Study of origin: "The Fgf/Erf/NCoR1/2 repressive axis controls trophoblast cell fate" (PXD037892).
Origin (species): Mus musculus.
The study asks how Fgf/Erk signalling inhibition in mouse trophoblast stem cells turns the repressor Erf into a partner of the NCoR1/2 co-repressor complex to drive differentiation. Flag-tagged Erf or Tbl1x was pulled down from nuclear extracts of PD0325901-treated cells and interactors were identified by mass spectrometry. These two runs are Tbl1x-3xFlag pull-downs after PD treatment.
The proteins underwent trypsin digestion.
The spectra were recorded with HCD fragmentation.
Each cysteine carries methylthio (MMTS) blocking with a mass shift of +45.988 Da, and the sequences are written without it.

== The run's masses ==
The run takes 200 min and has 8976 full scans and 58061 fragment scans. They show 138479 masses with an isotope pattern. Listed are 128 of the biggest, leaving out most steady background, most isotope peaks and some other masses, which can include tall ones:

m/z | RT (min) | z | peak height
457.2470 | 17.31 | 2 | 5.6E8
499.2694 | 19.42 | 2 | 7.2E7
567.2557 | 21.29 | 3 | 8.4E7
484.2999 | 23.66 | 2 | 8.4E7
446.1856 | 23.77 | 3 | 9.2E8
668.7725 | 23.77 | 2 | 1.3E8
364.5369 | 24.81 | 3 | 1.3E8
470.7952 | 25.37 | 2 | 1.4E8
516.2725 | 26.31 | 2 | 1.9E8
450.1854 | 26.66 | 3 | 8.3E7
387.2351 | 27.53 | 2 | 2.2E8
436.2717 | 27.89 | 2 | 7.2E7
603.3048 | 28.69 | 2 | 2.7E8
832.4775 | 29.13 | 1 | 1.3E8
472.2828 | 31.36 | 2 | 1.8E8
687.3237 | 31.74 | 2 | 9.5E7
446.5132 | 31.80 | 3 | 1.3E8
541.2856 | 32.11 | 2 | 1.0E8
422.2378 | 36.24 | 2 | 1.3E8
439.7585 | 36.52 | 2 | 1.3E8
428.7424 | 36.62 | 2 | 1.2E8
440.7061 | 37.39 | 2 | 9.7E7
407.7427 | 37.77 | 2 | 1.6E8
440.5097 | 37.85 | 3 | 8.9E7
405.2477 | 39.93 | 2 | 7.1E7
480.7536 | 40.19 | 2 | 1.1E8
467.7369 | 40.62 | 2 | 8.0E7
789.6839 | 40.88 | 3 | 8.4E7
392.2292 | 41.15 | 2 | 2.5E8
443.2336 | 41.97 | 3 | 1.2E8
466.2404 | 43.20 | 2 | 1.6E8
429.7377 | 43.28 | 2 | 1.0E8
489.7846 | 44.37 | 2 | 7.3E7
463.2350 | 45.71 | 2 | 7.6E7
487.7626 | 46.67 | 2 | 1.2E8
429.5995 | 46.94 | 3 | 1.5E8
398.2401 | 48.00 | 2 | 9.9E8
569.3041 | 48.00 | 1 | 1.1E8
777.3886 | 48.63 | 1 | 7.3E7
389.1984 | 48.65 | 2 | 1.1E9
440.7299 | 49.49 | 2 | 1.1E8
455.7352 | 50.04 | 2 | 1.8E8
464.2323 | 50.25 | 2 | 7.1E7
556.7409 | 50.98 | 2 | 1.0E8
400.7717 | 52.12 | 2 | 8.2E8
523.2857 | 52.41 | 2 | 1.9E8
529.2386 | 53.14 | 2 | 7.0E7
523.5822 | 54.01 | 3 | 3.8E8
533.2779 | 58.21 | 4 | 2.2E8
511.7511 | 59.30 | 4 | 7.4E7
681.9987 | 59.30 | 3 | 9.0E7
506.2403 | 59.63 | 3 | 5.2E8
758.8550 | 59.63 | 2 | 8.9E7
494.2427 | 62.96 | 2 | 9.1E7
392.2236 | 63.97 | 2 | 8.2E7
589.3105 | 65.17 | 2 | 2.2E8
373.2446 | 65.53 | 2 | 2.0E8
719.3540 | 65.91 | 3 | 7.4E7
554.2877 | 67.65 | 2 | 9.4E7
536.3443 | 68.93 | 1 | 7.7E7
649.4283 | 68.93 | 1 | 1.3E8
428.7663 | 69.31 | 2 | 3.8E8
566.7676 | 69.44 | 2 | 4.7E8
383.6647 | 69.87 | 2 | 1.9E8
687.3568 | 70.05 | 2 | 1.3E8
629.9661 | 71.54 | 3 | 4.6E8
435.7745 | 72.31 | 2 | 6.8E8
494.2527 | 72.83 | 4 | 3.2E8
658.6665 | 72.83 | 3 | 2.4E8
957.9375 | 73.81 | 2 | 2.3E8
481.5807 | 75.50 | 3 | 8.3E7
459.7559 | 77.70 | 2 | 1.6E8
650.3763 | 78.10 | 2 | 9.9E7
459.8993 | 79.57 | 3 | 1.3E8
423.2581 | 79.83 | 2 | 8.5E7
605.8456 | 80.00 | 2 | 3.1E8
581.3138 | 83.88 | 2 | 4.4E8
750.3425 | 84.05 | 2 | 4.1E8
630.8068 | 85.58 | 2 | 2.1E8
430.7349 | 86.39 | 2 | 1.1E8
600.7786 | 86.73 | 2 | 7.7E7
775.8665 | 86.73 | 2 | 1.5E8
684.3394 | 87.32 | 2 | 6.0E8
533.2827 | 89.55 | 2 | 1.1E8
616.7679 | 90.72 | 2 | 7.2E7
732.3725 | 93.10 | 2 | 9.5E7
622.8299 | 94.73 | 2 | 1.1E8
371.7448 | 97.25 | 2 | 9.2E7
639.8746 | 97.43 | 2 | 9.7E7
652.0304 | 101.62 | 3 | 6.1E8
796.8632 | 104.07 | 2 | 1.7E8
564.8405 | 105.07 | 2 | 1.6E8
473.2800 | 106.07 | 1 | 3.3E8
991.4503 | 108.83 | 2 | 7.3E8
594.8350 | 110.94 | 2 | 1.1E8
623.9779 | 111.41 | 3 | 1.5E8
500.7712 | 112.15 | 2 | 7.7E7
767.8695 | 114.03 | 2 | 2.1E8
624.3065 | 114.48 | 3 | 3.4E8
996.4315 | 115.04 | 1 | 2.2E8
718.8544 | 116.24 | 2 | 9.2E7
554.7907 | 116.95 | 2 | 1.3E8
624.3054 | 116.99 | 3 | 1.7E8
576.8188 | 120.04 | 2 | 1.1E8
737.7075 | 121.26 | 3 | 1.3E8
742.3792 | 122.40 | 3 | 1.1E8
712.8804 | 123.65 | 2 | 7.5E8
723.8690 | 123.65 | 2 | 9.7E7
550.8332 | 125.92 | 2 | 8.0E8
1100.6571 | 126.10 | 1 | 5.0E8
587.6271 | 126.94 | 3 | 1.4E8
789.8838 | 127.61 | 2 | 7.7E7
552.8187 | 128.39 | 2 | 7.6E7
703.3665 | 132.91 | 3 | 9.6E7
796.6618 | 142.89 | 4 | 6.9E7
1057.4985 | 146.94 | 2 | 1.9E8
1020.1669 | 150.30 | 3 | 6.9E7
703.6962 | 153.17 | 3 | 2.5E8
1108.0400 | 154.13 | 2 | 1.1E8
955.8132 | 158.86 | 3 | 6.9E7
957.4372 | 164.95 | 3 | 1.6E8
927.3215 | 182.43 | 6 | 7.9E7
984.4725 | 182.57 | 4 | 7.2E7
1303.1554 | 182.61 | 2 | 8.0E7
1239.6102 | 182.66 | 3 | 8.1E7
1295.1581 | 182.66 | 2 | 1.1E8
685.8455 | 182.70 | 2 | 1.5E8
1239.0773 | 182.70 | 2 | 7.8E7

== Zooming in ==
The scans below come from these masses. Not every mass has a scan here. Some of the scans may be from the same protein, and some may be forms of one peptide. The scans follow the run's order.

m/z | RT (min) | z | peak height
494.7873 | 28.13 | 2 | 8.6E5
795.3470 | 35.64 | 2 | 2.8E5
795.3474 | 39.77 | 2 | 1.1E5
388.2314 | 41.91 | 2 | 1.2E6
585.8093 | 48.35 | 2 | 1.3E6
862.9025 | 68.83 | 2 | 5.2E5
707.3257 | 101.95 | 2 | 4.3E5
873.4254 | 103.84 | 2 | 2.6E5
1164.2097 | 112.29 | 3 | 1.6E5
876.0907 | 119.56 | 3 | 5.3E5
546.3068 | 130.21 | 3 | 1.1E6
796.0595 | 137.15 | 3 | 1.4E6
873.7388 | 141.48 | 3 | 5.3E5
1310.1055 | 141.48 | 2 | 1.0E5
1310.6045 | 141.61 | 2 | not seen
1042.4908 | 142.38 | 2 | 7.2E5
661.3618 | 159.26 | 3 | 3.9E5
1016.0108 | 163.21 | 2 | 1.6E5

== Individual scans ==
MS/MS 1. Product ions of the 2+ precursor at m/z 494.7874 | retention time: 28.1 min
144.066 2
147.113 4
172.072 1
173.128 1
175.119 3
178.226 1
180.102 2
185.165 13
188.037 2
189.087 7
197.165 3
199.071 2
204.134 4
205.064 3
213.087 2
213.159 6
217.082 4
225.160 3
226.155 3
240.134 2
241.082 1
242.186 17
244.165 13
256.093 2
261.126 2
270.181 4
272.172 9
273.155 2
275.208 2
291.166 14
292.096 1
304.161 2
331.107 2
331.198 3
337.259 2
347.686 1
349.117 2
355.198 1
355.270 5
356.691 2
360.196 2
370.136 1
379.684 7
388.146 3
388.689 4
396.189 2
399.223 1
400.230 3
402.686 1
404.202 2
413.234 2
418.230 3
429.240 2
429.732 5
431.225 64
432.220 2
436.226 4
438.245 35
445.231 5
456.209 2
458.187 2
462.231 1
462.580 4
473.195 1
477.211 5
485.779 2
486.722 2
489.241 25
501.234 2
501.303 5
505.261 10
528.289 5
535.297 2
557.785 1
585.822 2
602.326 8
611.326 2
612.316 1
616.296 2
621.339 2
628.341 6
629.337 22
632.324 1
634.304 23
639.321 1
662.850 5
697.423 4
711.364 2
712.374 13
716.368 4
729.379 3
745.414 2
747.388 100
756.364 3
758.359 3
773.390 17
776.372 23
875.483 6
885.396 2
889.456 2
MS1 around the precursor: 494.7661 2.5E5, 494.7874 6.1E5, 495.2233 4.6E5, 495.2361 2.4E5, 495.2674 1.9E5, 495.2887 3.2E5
Top hit: LKLESSSPK [0.99]
Source protein: Telomere-associated protein RIF1 (Rif1, Q6PR54)
Annotation: y1 = 147.11, b2-NH3 = 225.16, y2-H2O = 226.16, b2 = 242.19, y2 = 244.17, y3 = 331.20, b3-H2O = 337.26, b3 = 355.27, y4 = 418.23, y8-H2O++ = 429.24, y8-NH3++ = 429.73, y8++ = 438.25, precursor-H2O++ = 485.78, y5 = 505.26, y6-H2O = 616.30, y6 = 634.30, y7-H2O = 729.38, b7 = 745.41, y7 = 747.39, y8 = 875.48
Likely co-fragmented peptide: DTGNIGQER [z=2] - y1 = 175.12, b2 = 217.08, y2 = 304.16, b4 = 388.15, y3 = 432.22, y4 = 489.24, b5 = 501.23, y5 = 602.33, y6 = 716.37, y7 = 773.39

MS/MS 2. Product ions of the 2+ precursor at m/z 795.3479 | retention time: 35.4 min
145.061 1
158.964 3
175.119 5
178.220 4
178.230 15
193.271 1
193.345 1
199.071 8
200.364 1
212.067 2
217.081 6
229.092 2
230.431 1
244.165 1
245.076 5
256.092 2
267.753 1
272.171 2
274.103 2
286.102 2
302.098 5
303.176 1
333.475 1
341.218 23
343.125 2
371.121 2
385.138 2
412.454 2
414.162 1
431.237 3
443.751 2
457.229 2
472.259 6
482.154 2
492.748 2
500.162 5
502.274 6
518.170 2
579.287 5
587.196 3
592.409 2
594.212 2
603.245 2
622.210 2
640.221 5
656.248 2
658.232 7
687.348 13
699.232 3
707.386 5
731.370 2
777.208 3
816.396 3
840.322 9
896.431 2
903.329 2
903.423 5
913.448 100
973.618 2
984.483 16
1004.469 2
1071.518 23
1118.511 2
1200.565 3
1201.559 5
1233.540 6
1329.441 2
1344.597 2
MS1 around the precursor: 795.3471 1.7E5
Top hit: NNQDNTTNTDMPPK [0.90]
Source protein: Telomere-associated protein RIF1 (Rif1, Q6PR54)
Annotation: b2-NH3 = 212.07, b2 = 229.09, y2 = 244.17, y3 = 341.22, y4 = 472.26, y8 = 903.42, y9 = 1004.47, y10 = 1118.51, y11 = 1233.54

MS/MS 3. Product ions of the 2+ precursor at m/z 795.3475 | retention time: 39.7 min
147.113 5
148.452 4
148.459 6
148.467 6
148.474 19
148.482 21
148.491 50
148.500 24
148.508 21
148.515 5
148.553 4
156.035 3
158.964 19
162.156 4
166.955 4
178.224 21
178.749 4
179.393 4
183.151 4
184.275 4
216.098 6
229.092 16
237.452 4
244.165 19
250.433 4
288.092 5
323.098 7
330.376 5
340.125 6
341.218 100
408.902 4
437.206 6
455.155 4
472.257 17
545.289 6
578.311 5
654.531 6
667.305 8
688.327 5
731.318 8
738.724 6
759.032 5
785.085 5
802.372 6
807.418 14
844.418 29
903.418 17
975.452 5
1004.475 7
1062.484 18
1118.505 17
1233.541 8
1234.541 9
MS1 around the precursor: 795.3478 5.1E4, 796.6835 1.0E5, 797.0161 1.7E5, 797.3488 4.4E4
Same precursor as scan 2, but 4 min later. The peaks in common include that scan's b2, y2, y3, y4, y8, y9, y10 and y11.
Top hit: NNQDNTTNTDMPPK [0.99]
Source protein: Telomere-associated protein RIF1 (Rif1, Q6PR54)
Annotation: y1 = 147.11, b2 = 229.09, y2 = 244.17, b3-NH3 = 340.13, y3 = 341.22, b4-NH3 = 455.16, y4 = 472.26, y6 = 688.33, y7 = 802.37, y8 = 903.42, y9 = 1004.48, y10 = 1118.51, y11 = 1233.54, y11 isotope = 1234.54

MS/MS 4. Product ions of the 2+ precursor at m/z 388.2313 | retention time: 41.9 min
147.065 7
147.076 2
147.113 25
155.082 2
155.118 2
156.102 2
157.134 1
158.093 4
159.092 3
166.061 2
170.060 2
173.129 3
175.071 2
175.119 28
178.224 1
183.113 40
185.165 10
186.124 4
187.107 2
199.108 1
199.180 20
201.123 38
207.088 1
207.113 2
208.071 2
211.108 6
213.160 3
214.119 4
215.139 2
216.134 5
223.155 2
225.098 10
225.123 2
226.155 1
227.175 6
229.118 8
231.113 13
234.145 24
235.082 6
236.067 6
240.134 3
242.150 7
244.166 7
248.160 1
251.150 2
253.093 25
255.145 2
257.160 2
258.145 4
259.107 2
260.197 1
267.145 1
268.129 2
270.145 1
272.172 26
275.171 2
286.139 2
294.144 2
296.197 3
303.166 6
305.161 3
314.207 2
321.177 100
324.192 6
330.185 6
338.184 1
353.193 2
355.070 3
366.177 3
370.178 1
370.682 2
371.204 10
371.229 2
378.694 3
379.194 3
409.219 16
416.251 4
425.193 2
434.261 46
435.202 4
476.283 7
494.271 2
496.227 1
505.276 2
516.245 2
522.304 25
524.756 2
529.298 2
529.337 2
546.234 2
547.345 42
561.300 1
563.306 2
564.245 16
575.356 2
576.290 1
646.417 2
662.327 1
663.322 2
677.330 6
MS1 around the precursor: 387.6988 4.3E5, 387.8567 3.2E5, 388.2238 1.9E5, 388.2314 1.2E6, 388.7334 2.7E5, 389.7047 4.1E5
Top hit: EVLISSK [0.98]
Source protein: Telomere-associated protein RIF1 (Rif1, Q6PR54) (or a close relative)
Annotation: int. SS-CO = 147.08, y1 = 147.11, int. SS = 175.07, int. VL-CO = 185.17, int. LI-CO = 199.18, a2 = 201.12, b2-H2O = 211.11, int. VL = 213.16, y2-H2O = 216.13, int. LI = 227.18, b2 = 229.12, y2 = 234.15, y3-H2O = 303.17, a3 = 314.21, y3 = 321.18, b3-H2O = 324.19, y4-H2O = 416.25, y4 = 434.26, y5-H2O = 529.34, y5 = 547.35, y6 = 646.42

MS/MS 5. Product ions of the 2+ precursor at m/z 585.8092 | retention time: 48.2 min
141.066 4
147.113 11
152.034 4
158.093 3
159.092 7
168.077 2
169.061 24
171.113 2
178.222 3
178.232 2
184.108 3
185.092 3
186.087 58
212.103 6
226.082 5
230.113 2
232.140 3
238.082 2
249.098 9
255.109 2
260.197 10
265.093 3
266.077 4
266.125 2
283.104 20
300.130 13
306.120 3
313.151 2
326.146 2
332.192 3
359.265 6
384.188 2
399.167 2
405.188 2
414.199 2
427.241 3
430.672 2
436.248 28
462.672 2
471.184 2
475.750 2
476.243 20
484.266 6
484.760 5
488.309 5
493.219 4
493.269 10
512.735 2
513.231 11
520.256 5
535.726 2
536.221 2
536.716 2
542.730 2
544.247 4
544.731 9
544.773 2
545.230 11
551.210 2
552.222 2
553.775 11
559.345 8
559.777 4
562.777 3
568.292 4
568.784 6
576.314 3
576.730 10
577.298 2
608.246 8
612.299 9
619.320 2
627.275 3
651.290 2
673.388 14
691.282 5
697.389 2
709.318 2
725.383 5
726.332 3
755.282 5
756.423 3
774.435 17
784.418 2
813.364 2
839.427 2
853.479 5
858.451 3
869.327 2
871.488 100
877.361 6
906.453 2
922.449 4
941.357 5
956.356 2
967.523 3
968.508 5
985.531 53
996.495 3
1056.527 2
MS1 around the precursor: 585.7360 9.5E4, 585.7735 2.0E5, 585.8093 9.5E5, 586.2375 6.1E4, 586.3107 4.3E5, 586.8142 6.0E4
Top hit: unidentified

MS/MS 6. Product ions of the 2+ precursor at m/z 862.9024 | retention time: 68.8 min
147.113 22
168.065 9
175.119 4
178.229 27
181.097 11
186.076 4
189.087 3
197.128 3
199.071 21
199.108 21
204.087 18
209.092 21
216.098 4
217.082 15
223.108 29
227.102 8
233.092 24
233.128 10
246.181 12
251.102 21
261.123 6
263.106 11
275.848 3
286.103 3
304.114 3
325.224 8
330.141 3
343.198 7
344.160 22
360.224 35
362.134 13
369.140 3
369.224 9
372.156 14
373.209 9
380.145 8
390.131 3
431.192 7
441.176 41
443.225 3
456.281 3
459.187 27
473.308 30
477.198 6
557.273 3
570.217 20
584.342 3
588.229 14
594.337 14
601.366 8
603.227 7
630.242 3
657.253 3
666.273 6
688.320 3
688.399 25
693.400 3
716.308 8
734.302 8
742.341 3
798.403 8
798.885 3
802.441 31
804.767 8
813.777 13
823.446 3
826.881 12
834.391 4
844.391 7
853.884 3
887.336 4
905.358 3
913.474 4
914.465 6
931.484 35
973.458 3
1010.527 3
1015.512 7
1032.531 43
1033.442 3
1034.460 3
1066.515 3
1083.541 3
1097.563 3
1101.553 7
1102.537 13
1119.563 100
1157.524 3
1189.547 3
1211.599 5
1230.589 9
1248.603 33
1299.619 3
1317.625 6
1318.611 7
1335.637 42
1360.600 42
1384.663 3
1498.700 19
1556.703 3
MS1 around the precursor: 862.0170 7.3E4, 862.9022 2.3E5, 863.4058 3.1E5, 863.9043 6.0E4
Top hit: EPYSESTENSQLNVK [0.99]
Source protein: Telomere-associated protein RIF1 (Rif1, Q6PR54)
Annotation: y1 = 147.11, int. ST = 189.09, int. SE-H2O = 199.07, a2 = 199.11, b2-H2O = 209.09, int. SQ = 216.10, int. SE = 217.08, int. YS-CO = 223.11, b2 = 227.10, int. YS-H2O = 233.09, int. PY-CO = 233.13, y2 = 246.18, int. YS = 251.10, int. PY = 261.12, int. SES-H2O = 286.10, int. SES = 304.11, int. NSQ = 330.14, y3-NH3 = 343.20, y3 = 360.22, int. YSE-H2O = 362.13, b3-H2O = 372.16, int. YSE = 380.15, int. NSQL = 443.23, y4-NH3 = 456.28, b4-H2O = 459.19, y4 = 473.31, b4 = 477.20, y5-NH3 = 584.34, b5-H2O = 588.23, y5 = 601.37, y6 = 688.40, y7 = 802.44, b8-H2O = 905.36, y8-H2O = 913.47, y8-NH3 = 914.47, y8 = 931.48, y9-NH3 = 1015.51, y9 = 1032.53, y10-H2O = 1101.55, y10-NH3 = 1102.54, y10 = 1119.56, y11-H2O = 1230.59, y11 = 1248.60, y12-H2O = 1317.63, y12-NH3 = 1318.61, y12 = 1335.64, y13 = 1498.70

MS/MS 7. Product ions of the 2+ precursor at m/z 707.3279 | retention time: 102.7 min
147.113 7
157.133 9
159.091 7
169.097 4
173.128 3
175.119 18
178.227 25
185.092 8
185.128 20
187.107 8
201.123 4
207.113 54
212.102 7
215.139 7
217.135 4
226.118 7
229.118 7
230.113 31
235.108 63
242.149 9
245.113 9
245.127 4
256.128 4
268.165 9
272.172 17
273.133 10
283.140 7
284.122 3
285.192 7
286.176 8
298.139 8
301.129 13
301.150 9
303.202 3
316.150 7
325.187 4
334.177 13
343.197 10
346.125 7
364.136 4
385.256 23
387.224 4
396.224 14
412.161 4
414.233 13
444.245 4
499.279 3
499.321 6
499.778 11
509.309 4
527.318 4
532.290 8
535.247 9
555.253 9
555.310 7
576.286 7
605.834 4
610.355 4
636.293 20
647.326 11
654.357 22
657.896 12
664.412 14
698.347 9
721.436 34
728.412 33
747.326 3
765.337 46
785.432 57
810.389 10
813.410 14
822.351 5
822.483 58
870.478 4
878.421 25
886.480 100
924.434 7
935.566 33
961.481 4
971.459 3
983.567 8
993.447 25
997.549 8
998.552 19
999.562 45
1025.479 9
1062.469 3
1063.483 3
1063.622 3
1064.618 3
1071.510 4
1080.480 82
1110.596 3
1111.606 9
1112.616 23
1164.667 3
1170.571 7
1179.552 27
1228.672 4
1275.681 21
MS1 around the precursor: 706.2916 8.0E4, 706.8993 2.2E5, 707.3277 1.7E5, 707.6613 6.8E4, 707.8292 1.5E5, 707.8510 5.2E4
Top hit: SFVSDIETSSGER [0.99]
Source protein: a variant or close relative of Telomere-associated protein RIF1 (Rif1, Q6PR54)
Annotation: y1 = 175.12, a2 = 207.11, b2 = 235.11, int. SDI-H2O = 298.14, int. SDI = 316.15, b3 = 334.18, y5 = 535.25, y6 = 636.29, y7-H2O = 747.33, y7 = 765.34, y8 = 878.42, y9 = 993.45, y10-H2O = 1062.47, y10 = 1080.48, y11 = 1179.55

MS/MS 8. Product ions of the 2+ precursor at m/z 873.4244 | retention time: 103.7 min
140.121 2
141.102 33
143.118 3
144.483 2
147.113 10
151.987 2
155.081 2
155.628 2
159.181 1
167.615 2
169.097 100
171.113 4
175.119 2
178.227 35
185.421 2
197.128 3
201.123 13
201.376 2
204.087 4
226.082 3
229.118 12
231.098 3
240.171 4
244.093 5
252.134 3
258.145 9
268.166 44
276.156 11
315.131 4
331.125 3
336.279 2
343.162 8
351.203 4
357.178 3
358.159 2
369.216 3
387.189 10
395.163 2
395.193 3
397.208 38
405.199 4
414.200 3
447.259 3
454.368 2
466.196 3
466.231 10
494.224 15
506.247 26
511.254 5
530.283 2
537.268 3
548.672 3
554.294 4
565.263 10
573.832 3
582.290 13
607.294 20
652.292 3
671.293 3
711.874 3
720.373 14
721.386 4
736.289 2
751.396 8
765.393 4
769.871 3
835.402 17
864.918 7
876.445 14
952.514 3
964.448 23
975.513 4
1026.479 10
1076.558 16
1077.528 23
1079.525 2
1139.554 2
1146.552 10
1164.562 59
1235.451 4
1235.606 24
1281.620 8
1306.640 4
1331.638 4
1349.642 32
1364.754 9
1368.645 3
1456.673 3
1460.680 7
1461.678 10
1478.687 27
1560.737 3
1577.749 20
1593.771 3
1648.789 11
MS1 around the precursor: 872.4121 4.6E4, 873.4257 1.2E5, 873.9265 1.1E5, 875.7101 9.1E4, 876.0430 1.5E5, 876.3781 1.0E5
Top hit: PAVENASLEDLTTEEK [0.99]
Source protein: Telomere-associated protein RIF1 (Rif1, Q6PR54)
Annotation: a2 = 141.10, int. AV-CO = 143.12, y1 = 147.11, b2 = 169.10, int. AV = 171.11, int. SL = 201.12, int. EN-H2O = 226.08, int. VE = 229.12, int. TE = 231.10, a3 = 240.17, int. EN = 244.09, y2-H2O = 258.15, b3 = 268.17, y2 = 276.16, int. ENA = 315.13, int. VEN = 343.16, int. LED = 358.16, a4 = 369.22, y3-H2O = 387.19, b4 = 397.21, y3 = 405.20, int. AVEN = 414.20, b5-NH3 = 494.22, y4 = 506.25, b5 = 511.25, a6 = 554.29, b6-NH3 = 565.26, b6 = 582.29, y5 = 607.29, b7-NH3 = 652.29, y6 = 720.37, y7 = 835.40, precursor-NH3++ = 864.92, y8 = 964.45, b10 = 1026.48, y9 = 1077.53, b11 = 1139.55, y10-H2O = 1146.55, y10 = 1164.56, y11 = 1235.61, y12-H2O = 1331.64, y12 = 1349.64, y13-H2O = 1460.68, y13-H2O isotope = 1461.68, y13 = 1478.69, y14-NH3 = 1560.74, y14 = 1577.75, y15 = 1648.79

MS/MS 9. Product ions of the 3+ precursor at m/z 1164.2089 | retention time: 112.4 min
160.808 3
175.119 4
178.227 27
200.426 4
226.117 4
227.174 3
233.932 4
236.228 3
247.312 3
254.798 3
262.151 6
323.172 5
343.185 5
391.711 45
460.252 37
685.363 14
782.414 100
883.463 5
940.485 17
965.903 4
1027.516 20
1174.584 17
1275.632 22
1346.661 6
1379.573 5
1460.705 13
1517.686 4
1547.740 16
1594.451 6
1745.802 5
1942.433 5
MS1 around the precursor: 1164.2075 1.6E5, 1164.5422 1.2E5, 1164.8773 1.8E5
Top hit: IMSAESSSSTETSVVSSSSVSNATFSGTPPQPTSR [0.90]
Source protein: a variant or close relative of Telomere-associated protein RIF1 (Rif1, Q6PR54)
Annotation: y1 = 175.12, int. PQ = 226.12, y2 = 262.15, int. PPQ = 323.17, y6++ = 343.19, y7++ = 391.71, y4 = 460.25, y6 = 685.36, y7 = 782.41, y8 = 883.46, y9 = 940.49, y10 = 1027.52, y11 = 1174.58, y12 = 1275.63, y13 = 1346.66, y14 = 1460.71, y15 = 1547.74, precursor++ = 1745.80

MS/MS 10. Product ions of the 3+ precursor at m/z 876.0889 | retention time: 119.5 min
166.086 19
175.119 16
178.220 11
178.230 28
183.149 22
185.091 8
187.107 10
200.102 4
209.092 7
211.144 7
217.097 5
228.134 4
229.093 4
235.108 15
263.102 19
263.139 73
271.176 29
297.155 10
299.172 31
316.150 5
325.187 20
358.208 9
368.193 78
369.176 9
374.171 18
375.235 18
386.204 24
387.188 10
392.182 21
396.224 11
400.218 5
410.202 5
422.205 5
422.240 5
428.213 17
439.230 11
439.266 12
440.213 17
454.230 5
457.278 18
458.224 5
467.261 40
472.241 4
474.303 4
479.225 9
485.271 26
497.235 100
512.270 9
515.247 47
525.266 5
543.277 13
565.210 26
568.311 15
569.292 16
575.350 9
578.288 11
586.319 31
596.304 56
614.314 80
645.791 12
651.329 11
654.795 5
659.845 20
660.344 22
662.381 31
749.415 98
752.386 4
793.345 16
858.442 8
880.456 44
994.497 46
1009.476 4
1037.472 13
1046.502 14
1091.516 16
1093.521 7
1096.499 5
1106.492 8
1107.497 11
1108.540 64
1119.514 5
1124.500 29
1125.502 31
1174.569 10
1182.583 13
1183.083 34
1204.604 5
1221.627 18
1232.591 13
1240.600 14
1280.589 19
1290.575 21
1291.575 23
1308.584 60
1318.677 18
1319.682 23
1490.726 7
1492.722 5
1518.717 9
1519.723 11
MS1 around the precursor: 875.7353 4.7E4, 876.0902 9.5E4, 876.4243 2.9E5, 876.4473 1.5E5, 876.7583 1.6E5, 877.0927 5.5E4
Top hit: FDGSETRPFSPSPLNNMSSTVTVR [0.99]
Source protein: a variant or close relative of Telomere-associated protein RIF1 (Rif1, Q6PR54)
Annotation: y1 = 175.12, a2 = 235.11, b2 = 263.10, int. PLN = 325.19, y3-NH3 = 358.21, int. SPSP = 369.18, y3 = 375.24, int. PLNN = 439.23, y4-NH3 = 457.28, y4 = 474.30, y5 = 575.35, b12-H2O++ = 645.79, y12-NH3++ = 651.33, b12++ = 654.80, y12++ = 659.85, y12++ isotope = 660.34, y6 = 662.38, y7 = 749.42, b7 = 793.35, y8 = 880.46, y9 = 994.50, a9 = 1009.48, b9 = 1037.47, y10-NH3 = 1091.52, a10 = 1096.50, b10-H2O = 1106.49, b10-H2O isotope = 1107.50, y10 = 1108.54, b10 = 1124.50, b10 isotope = 1125.50, y22++ = 1182.58, y22++ isotope = 1183.08, y11-NH3 = 1204.60, y11 = 1221.63, a12 = 1280.59, b12-H2O = 1290.58, b12-H2O isotope = 1291.58, b12 = 1308.58, y12 = 1318.68, y12 isotope = 1319.68, a14 = 1490.73, b14 = 1518.72, b14 isotope = 1519.72

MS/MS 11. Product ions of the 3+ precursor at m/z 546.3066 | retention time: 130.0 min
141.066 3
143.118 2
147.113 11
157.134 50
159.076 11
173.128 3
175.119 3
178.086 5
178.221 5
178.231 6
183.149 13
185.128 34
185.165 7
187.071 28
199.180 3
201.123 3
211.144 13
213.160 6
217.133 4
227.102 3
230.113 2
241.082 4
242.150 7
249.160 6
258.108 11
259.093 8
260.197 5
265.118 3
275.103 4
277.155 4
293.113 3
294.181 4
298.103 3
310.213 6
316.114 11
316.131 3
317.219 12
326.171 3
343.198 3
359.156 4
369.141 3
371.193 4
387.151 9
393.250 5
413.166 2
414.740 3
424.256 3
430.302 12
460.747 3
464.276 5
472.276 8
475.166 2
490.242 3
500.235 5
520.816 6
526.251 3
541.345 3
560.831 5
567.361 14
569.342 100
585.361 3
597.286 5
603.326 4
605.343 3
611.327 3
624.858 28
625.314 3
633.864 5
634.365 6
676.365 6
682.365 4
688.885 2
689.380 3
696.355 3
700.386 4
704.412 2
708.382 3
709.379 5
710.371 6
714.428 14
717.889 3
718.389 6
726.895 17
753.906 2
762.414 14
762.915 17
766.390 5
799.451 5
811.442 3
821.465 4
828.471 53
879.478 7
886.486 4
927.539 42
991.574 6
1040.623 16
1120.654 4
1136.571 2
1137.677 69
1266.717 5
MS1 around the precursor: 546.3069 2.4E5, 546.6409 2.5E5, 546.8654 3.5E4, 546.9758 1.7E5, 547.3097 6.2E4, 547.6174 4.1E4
Top hit: LAGEEPLVNFHLGLK [0.99]
Source protein: a variant or close relative of Telomere-associated protein RIF1 (Rif1, Q6PR54)
Annotation: y1 = 147.11, a2 = 157.13, int. GE-CO = 159.08, int. PL-CO = 183.15, b2 = 185.13, int. LV-CO = 185.17, int. GE = 187.07, int. PL = 211.14, int. LV = 213.16, int. EP = 227.10, int. EE-H2O = 241.08, b3 = 242.15, int. AGE = 258.11, int. EE = 259.09, y2 = 260.20, int. GEE-H2O = 298.10, int. PLV = 310.21, int. GEE = 316.11, y3 = 317.22, a4 = 343.20, b4 = 371.19, int. AGEE = 387.15, int. GEEP = 413.17, y7++ = 414.74, int. PLVN = 424.26, y4 = 430.30, y8++ = 464.28, b5 = 500.24, y9++ = 520.82, y10-NH3++ = 560.83, y5 = 567.36, y10++ = 569.34, b6 = 597.29, y11-H2O++ = 624.86, y11++ = 633.86, y11++ isotope = 634.37, y12-H2O++ = 689.38, int. PLVNFH = 708.38, b7 = 710.37, y6 = 714.43, y13-H2O++ = 717.89, y13-NH3++ = 718.39, y13++ = 726.90, y14-NH3++ = 753.91, y14++ = 762.41, y14++ isotope = 762.92, y7-NH3 = 811.44, y7 = 828.47, y8 = 927.54, y9 = 1040.62, y10-NH3 = 1120.65, y10 = 1137.68, y11 = 1266.72

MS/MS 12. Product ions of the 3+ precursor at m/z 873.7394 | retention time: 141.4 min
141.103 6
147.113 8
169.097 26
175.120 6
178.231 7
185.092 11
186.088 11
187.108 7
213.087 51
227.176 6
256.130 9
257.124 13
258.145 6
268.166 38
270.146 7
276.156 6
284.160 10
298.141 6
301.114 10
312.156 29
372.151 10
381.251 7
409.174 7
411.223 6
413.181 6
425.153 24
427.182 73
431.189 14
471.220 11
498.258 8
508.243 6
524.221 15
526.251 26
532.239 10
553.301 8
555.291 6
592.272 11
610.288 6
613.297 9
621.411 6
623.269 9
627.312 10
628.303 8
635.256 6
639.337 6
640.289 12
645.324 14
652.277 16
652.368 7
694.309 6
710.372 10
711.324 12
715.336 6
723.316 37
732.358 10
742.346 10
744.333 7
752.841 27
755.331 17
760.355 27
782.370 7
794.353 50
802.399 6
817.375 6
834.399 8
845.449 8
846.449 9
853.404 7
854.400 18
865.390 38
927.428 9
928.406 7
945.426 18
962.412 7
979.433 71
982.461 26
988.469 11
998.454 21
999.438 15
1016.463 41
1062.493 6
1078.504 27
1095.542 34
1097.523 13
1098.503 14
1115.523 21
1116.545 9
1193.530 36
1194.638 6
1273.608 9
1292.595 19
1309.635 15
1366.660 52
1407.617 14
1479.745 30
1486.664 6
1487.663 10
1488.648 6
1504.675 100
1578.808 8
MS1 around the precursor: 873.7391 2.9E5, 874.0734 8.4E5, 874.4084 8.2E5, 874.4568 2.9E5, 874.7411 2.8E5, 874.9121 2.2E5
Top hit: TSNQTLDGQAVPDVDVNAAAQVCEK [0.99]
Source protein: a variant or close relative of Telomere-associated protein RIF1 (Rif1, Q6PR54)
Annotation: y1 = 147.11, int. PD-CO = 185.09, int. GQ = 186.09, int. PD = 213.09, int. GQA = 257.12, y2-H2O = 258.15, int. AVP = 268.17, y2 = 276.16, int. DGQ = 301.11, int. VPD = 312.16, int. DGQA = 372.15, int. VPDV = 411.22, b4-H2O = 413.18, y3 = 425.15, int. PDVD = 427.18, b4 = 431.19, y4 = 524.22, int. PDVDV = 526.25, b5 = 532.24, b6-H2O = 627.31, y5-NH3 = 635.26, int. PDVDVN = 640.29, b6 = 645.32, y5 = 652.28, y6 = 723.32, b7-H2O = 742.35, y14-NH3++ = 744.33, y14++ = 752.84, b7 = 760.36, y7 = 794.35, b8 = 817.38, y8 = 865.39, b9-NH3 = 928.41, b9 = 945.43, y9-NH3 = 962.41, y9 = 979.43, a10 = 988.47, b10-H2O = 998.45, b10-NH3 = 999.44, b10 = 1016.46, y10 = 1078.50, b11-H2O = 1097.52, b11-NH3 = 1098.50, b11 = 1115.52, y11 = 1193.53, y12 = 1292.60, y13 = 1407.62, y14-H2O = 1486.66, y14-NH3 = 1487.66, y14 = 1504.68

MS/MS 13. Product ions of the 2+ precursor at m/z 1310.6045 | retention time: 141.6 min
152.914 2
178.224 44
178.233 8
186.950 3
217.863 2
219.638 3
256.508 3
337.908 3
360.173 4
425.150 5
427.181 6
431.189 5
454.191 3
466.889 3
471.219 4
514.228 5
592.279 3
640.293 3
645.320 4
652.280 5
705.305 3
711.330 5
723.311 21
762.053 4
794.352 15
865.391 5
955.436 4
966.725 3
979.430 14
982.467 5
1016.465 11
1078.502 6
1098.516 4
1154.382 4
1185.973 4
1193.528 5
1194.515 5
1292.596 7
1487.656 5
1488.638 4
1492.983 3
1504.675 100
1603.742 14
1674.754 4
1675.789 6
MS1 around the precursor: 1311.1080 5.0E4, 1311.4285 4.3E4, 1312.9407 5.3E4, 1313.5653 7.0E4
Top hit: TSNQTLDGQAVPDVDVNAAAQVCEK isolated at M+1 [0.99]
Source protein: a variant or close relative of Telomere-associated protein RIF1 (Rif1, Q6PR54)
Annotation: y3 = 425.15, int. PDVD = 427.18, b4 = 431.19, b5-H2O = 514.23, int. PDVDVN = 640.29, b6 = 645.32, y5 = 652.28, y6-H2O = 705.31, y6 = 723.31, y7 = 794.35, y8 = 865.39, y9 = 979.43, b10 = 1016.47, y10 = 1078.50, y11 = 1193.53, y12 = 1292.60, y14-NH3 = 1487.66, y14 = 1504.68, y15 = 1603.74

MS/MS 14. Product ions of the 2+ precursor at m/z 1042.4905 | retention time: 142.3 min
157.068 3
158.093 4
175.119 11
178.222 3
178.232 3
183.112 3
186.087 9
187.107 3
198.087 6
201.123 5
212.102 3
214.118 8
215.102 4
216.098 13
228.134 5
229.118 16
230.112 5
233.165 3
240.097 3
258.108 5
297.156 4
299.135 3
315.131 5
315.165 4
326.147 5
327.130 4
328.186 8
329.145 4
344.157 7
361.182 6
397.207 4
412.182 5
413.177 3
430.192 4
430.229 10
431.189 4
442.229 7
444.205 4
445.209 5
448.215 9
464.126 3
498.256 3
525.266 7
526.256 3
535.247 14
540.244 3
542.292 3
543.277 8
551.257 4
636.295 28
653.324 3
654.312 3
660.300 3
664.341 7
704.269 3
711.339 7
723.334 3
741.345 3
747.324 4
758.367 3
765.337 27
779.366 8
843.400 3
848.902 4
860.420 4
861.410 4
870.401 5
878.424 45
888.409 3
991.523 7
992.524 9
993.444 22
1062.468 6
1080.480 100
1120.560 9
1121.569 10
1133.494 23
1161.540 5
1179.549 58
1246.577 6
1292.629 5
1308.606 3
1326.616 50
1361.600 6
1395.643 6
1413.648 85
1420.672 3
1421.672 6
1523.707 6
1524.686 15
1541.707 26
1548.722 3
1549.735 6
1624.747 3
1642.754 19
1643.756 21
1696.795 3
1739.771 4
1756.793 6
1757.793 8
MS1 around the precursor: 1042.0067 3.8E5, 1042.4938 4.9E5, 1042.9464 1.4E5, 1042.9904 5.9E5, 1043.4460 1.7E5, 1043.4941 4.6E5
Compared with scan 7, the neutral mass is about 670.33 Da heavier. The peaks in common include that scan's y1, y5, y6, y7, y8, y9, y10 and y11.
Top hit: LDVNTQSFVSDIETSSGER [0.99]
Source protein: a variant or close relative of Telomere-associated protein RIF1 (Rif1, Q6PR54)
Annotation: y1-NH3 = 158.09, y1 = 175.12, int. VS = 187.11, int. NT-H2O = 198.09, a2 = 201.12, int. TQ-H2O = 212.10, int. VN = 214.12, int. DV = 215.10, int. NT = 216.10, b2 = 229.12, int. TQ = 230.11, int. VNT-H2O = 297.16, int. VNT = 315.17, b3 = 328.19, int. DVN = 329.15, y3-NH3 = 344.16, y3 = 361.18, int. DVNT = 430.19, y4-NH3 = 431.19, b4 = 442.23, y4 = 448.22, b5-H2O = 525.27, y5 = 535.25, b5 = 543.28, y6 = 636.30, b6-H2O = 653.32, b6-NH3 = 654.31, b7-NH3 = 741.35, y7-H2O = 747.32, b7 = 758.37, y7 = 765.34, y8 = 878.42, b8-NH3 = 888.41, y9 = 993.44, y10-H2O = 1062.47, y10 = 1080.48, y11-H2O = 1161.54, y11 = 1179.55, y12-H2O = 1308.61, y12 = 1326.62, y13-H2O = 1395.64, y13 = 1413.65, y14-H2O = 1523.71, y14-NH3 = 1524.69, y14 = 1541.71, b14 = 1549.74, y15-H2O = 1624.75, y15 = 1642.75, y15 isotope = 1643.76, y16-NH3 = 1739.77, y16 = 1756.79, y16 isotope = 1757.79

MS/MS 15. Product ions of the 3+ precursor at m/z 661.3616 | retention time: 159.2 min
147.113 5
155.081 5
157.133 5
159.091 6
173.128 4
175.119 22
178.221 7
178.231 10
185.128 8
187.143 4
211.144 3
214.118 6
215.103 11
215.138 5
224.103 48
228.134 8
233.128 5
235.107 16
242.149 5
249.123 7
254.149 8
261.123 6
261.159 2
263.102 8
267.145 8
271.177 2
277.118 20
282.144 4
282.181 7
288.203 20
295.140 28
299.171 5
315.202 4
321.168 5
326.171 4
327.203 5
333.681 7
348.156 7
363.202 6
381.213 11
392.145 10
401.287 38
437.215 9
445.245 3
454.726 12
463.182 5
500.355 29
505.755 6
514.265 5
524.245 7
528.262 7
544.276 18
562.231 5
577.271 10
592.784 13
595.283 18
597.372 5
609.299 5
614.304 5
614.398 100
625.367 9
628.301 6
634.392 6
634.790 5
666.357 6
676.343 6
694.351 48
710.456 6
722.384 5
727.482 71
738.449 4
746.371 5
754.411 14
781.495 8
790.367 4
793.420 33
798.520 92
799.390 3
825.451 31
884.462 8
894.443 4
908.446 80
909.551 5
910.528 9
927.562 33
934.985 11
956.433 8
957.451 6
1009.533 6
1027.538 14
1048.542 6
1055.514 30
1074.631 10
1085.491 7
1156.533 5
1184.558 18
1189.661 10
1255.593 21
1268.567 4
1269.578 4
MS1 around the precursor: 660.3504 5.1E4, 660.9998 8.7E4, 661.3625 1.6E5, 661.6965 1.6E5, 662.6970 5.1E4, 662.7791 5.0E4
Top hit: GEIHSAVVDFEALNVIIR [0.99]
Source protein: Telomere-associated protein RIF1 (Rif1, Q6PR54)
Annotation: int. AL-CO = 157.13, y1 = 175.12, int. AL = 185.13, int. NV = 214.12, int. VD = 215.10, int. LN = 228.13, int. DF-CO = 235.11, int. FE-CO = 249.12, int. DF = 263.10, y2-NH3 = 271.18, int. FE = 277.12, b3-H2O = 282.14, y2 = 288.20, int. ALN = 299.17, int. LNV = 327.20, int. FEA = 348.16, int. DFE = 392.15, y3 = 401.29, b4 = 437.22, b9++ = 454.73, int. DFEA = 463.18, y4 = 500.36, b5 = 524.25, b10++ = 528.26, b6-H2O = 577.27, b11++ = 592.78, b6 = 595.28, y5-NH3 = 597.37, y5 = 614.40, b12++ = 628.30, a7 = 666.36, b7-H2O = 676.34, b7 = 694.35, y6-NH3 = 710.46, y6 = 727.48, y7-NH3 = 781.50, b8 = 793.42, y7 = 798.52, b9 = 908.45, y8-H2O = 909.55, y8-NH3 = 910.53, y8 = 927.56, b10 = 1055.51, y9 = 1074.63, b11 = 1184.56, y10 = 1189.66, b12 = 1255.59

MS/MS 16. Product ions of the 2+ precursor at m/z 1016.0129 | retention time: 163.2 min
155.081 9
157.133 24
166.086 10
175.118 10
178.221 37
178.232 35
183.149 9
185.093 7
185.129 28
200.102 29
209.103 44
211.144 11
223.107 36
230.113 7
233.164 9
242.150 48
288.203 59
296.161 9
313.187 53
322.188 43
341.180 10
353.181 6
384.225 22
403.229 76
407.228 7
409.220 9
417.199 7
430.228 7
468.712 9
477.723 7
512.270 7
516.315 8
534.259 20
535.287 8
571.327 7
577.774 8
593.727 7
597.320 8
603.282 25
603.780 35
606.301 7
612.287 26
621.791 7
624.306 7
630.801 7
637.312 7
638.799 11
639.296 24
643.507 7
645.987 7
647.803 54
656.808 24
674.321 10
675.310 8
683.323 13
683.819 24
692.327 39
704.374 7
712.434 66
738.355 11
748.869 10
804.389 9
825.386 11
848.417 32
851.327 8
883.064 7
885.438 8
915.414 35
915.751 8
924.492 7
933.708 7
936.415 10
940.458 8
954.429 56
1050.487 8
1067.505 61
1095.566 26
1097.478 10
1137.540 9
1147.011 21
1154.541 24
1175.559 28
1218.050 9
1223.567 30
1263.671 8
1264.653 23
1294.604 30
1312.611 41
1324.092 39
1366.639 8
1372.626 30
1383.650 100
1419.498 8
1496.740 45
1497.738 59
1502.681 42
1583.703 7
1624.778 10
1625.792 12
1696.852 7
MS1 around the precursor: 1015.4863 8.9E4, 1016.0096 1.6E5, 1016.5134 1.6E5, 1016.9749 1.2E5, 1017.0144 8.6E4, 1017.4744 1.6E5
Top hit: AHISSQNSELSSAALQALGF [0.99]
Source protein: Telomere-associated protein RIF1 (Rif1, Q6PR54)
Annotation: int. AL-CO = 157.13, y1 = 166.09, int. AL = 185.13, int. QA = 200.10, b2 = 209.10, y2 = 223.11, int. SAA = 230.11, int. LQ = 242.15, int. ALQ = 313.19, b3 = 322.19, int. AALQ = 384.23, y4 = 407.23, b4 = 409.22, int. SELS = 417.20, b10++ = 534.26, y5 = 535.29, b11++ = 577.77, b6-H2O = 606.30, b12-H2O++ = 612.29, b6 = 624.31, b13-H2O++ = 647.80, b13++ = 656.81, b14-H2O++ = 683.32, b14-NH3++ = 683.82, b14++ = 692.33, b7 = 738.36, b15++ = 748.87, b16-NH3++ = 804.39, b8 = 825.39, b17++ = 848.42, b9-H2O = 936.42, b9 = 954.43, b10-NH3 = 1050.49, b10 = 1067.51, b11 = 1154.54, b12-H2O = 1223.57, b13-H2O = 1294.60, b13 = 1312.61, b14 = 1383.65, b15 = 1496.74, b15 isotope = 1497.74, b16 = 1624.78, b16 isotope = 1625.79

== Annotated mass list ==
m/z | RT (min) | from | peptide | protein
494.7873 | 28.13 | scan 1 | LKLESSSPK | Rif1
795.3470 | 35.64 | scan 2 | NNQDNTTNTDMPPK | Rif1
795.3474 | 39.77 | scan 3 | NNQDNTTNTDMPPK | Rif1
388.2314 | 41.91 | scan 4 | EVLISSK | Rif1 (or a close relative)
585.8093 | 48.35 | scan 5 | no label | -
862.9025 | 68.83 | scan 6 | EPYSESTENSQLNVK | Rif1
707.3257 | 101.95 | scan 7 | SFVSDIETSSGER | a variant or close relative of Rif1
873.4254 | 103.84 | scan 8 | PAVENASLEDLTTEEK | Rif1
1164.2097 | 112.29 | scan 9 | IMSAESSSSTETSVVSSSSVSNATFSGTPPQPTSR | a variant or close relative of Rif1
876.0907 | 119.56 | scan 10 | FDGSETRPFSPSPLNNMSSTVTVR | a variant or close relative of Rif1
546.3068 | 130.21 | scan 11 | LAGEEPLVNFHLGLK | a variant or close relative of Rif1
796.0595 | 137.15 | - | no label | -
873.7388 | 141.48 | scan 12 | TSNQTLDGQAVPDVDVNAAAQVCEK | a variant or close relative of Rif1
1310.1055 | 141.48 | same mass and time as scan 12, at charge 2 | TSNQTLDGQAVPDVDVNAAAQVCEK | a variant or close relative of Rif1
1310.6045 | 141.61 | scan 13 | TSNQTLDGQAVPDVDVNAAAQVCEK isolated at M+1 | a variant or close relative of Rif1
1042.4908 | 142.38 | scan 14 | LDVNTQSFVSDIETSSGER | a variant or close relative of Rif1
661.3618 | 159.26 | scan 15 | GEIHSAVVDFEALNVIIR | Rif1
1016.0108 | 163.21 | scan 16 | AHISSQNSELSSAALQALGF | Rif1

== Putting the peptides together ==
- Scans 1, 2, 3, 4, 6, 7, 8, 9, 10, 11, 12, 13, 14, 15 and 16: 13 peptides of Telomere-associated protein RIF1 (Rif1, Q6PR54) or of its close relatives.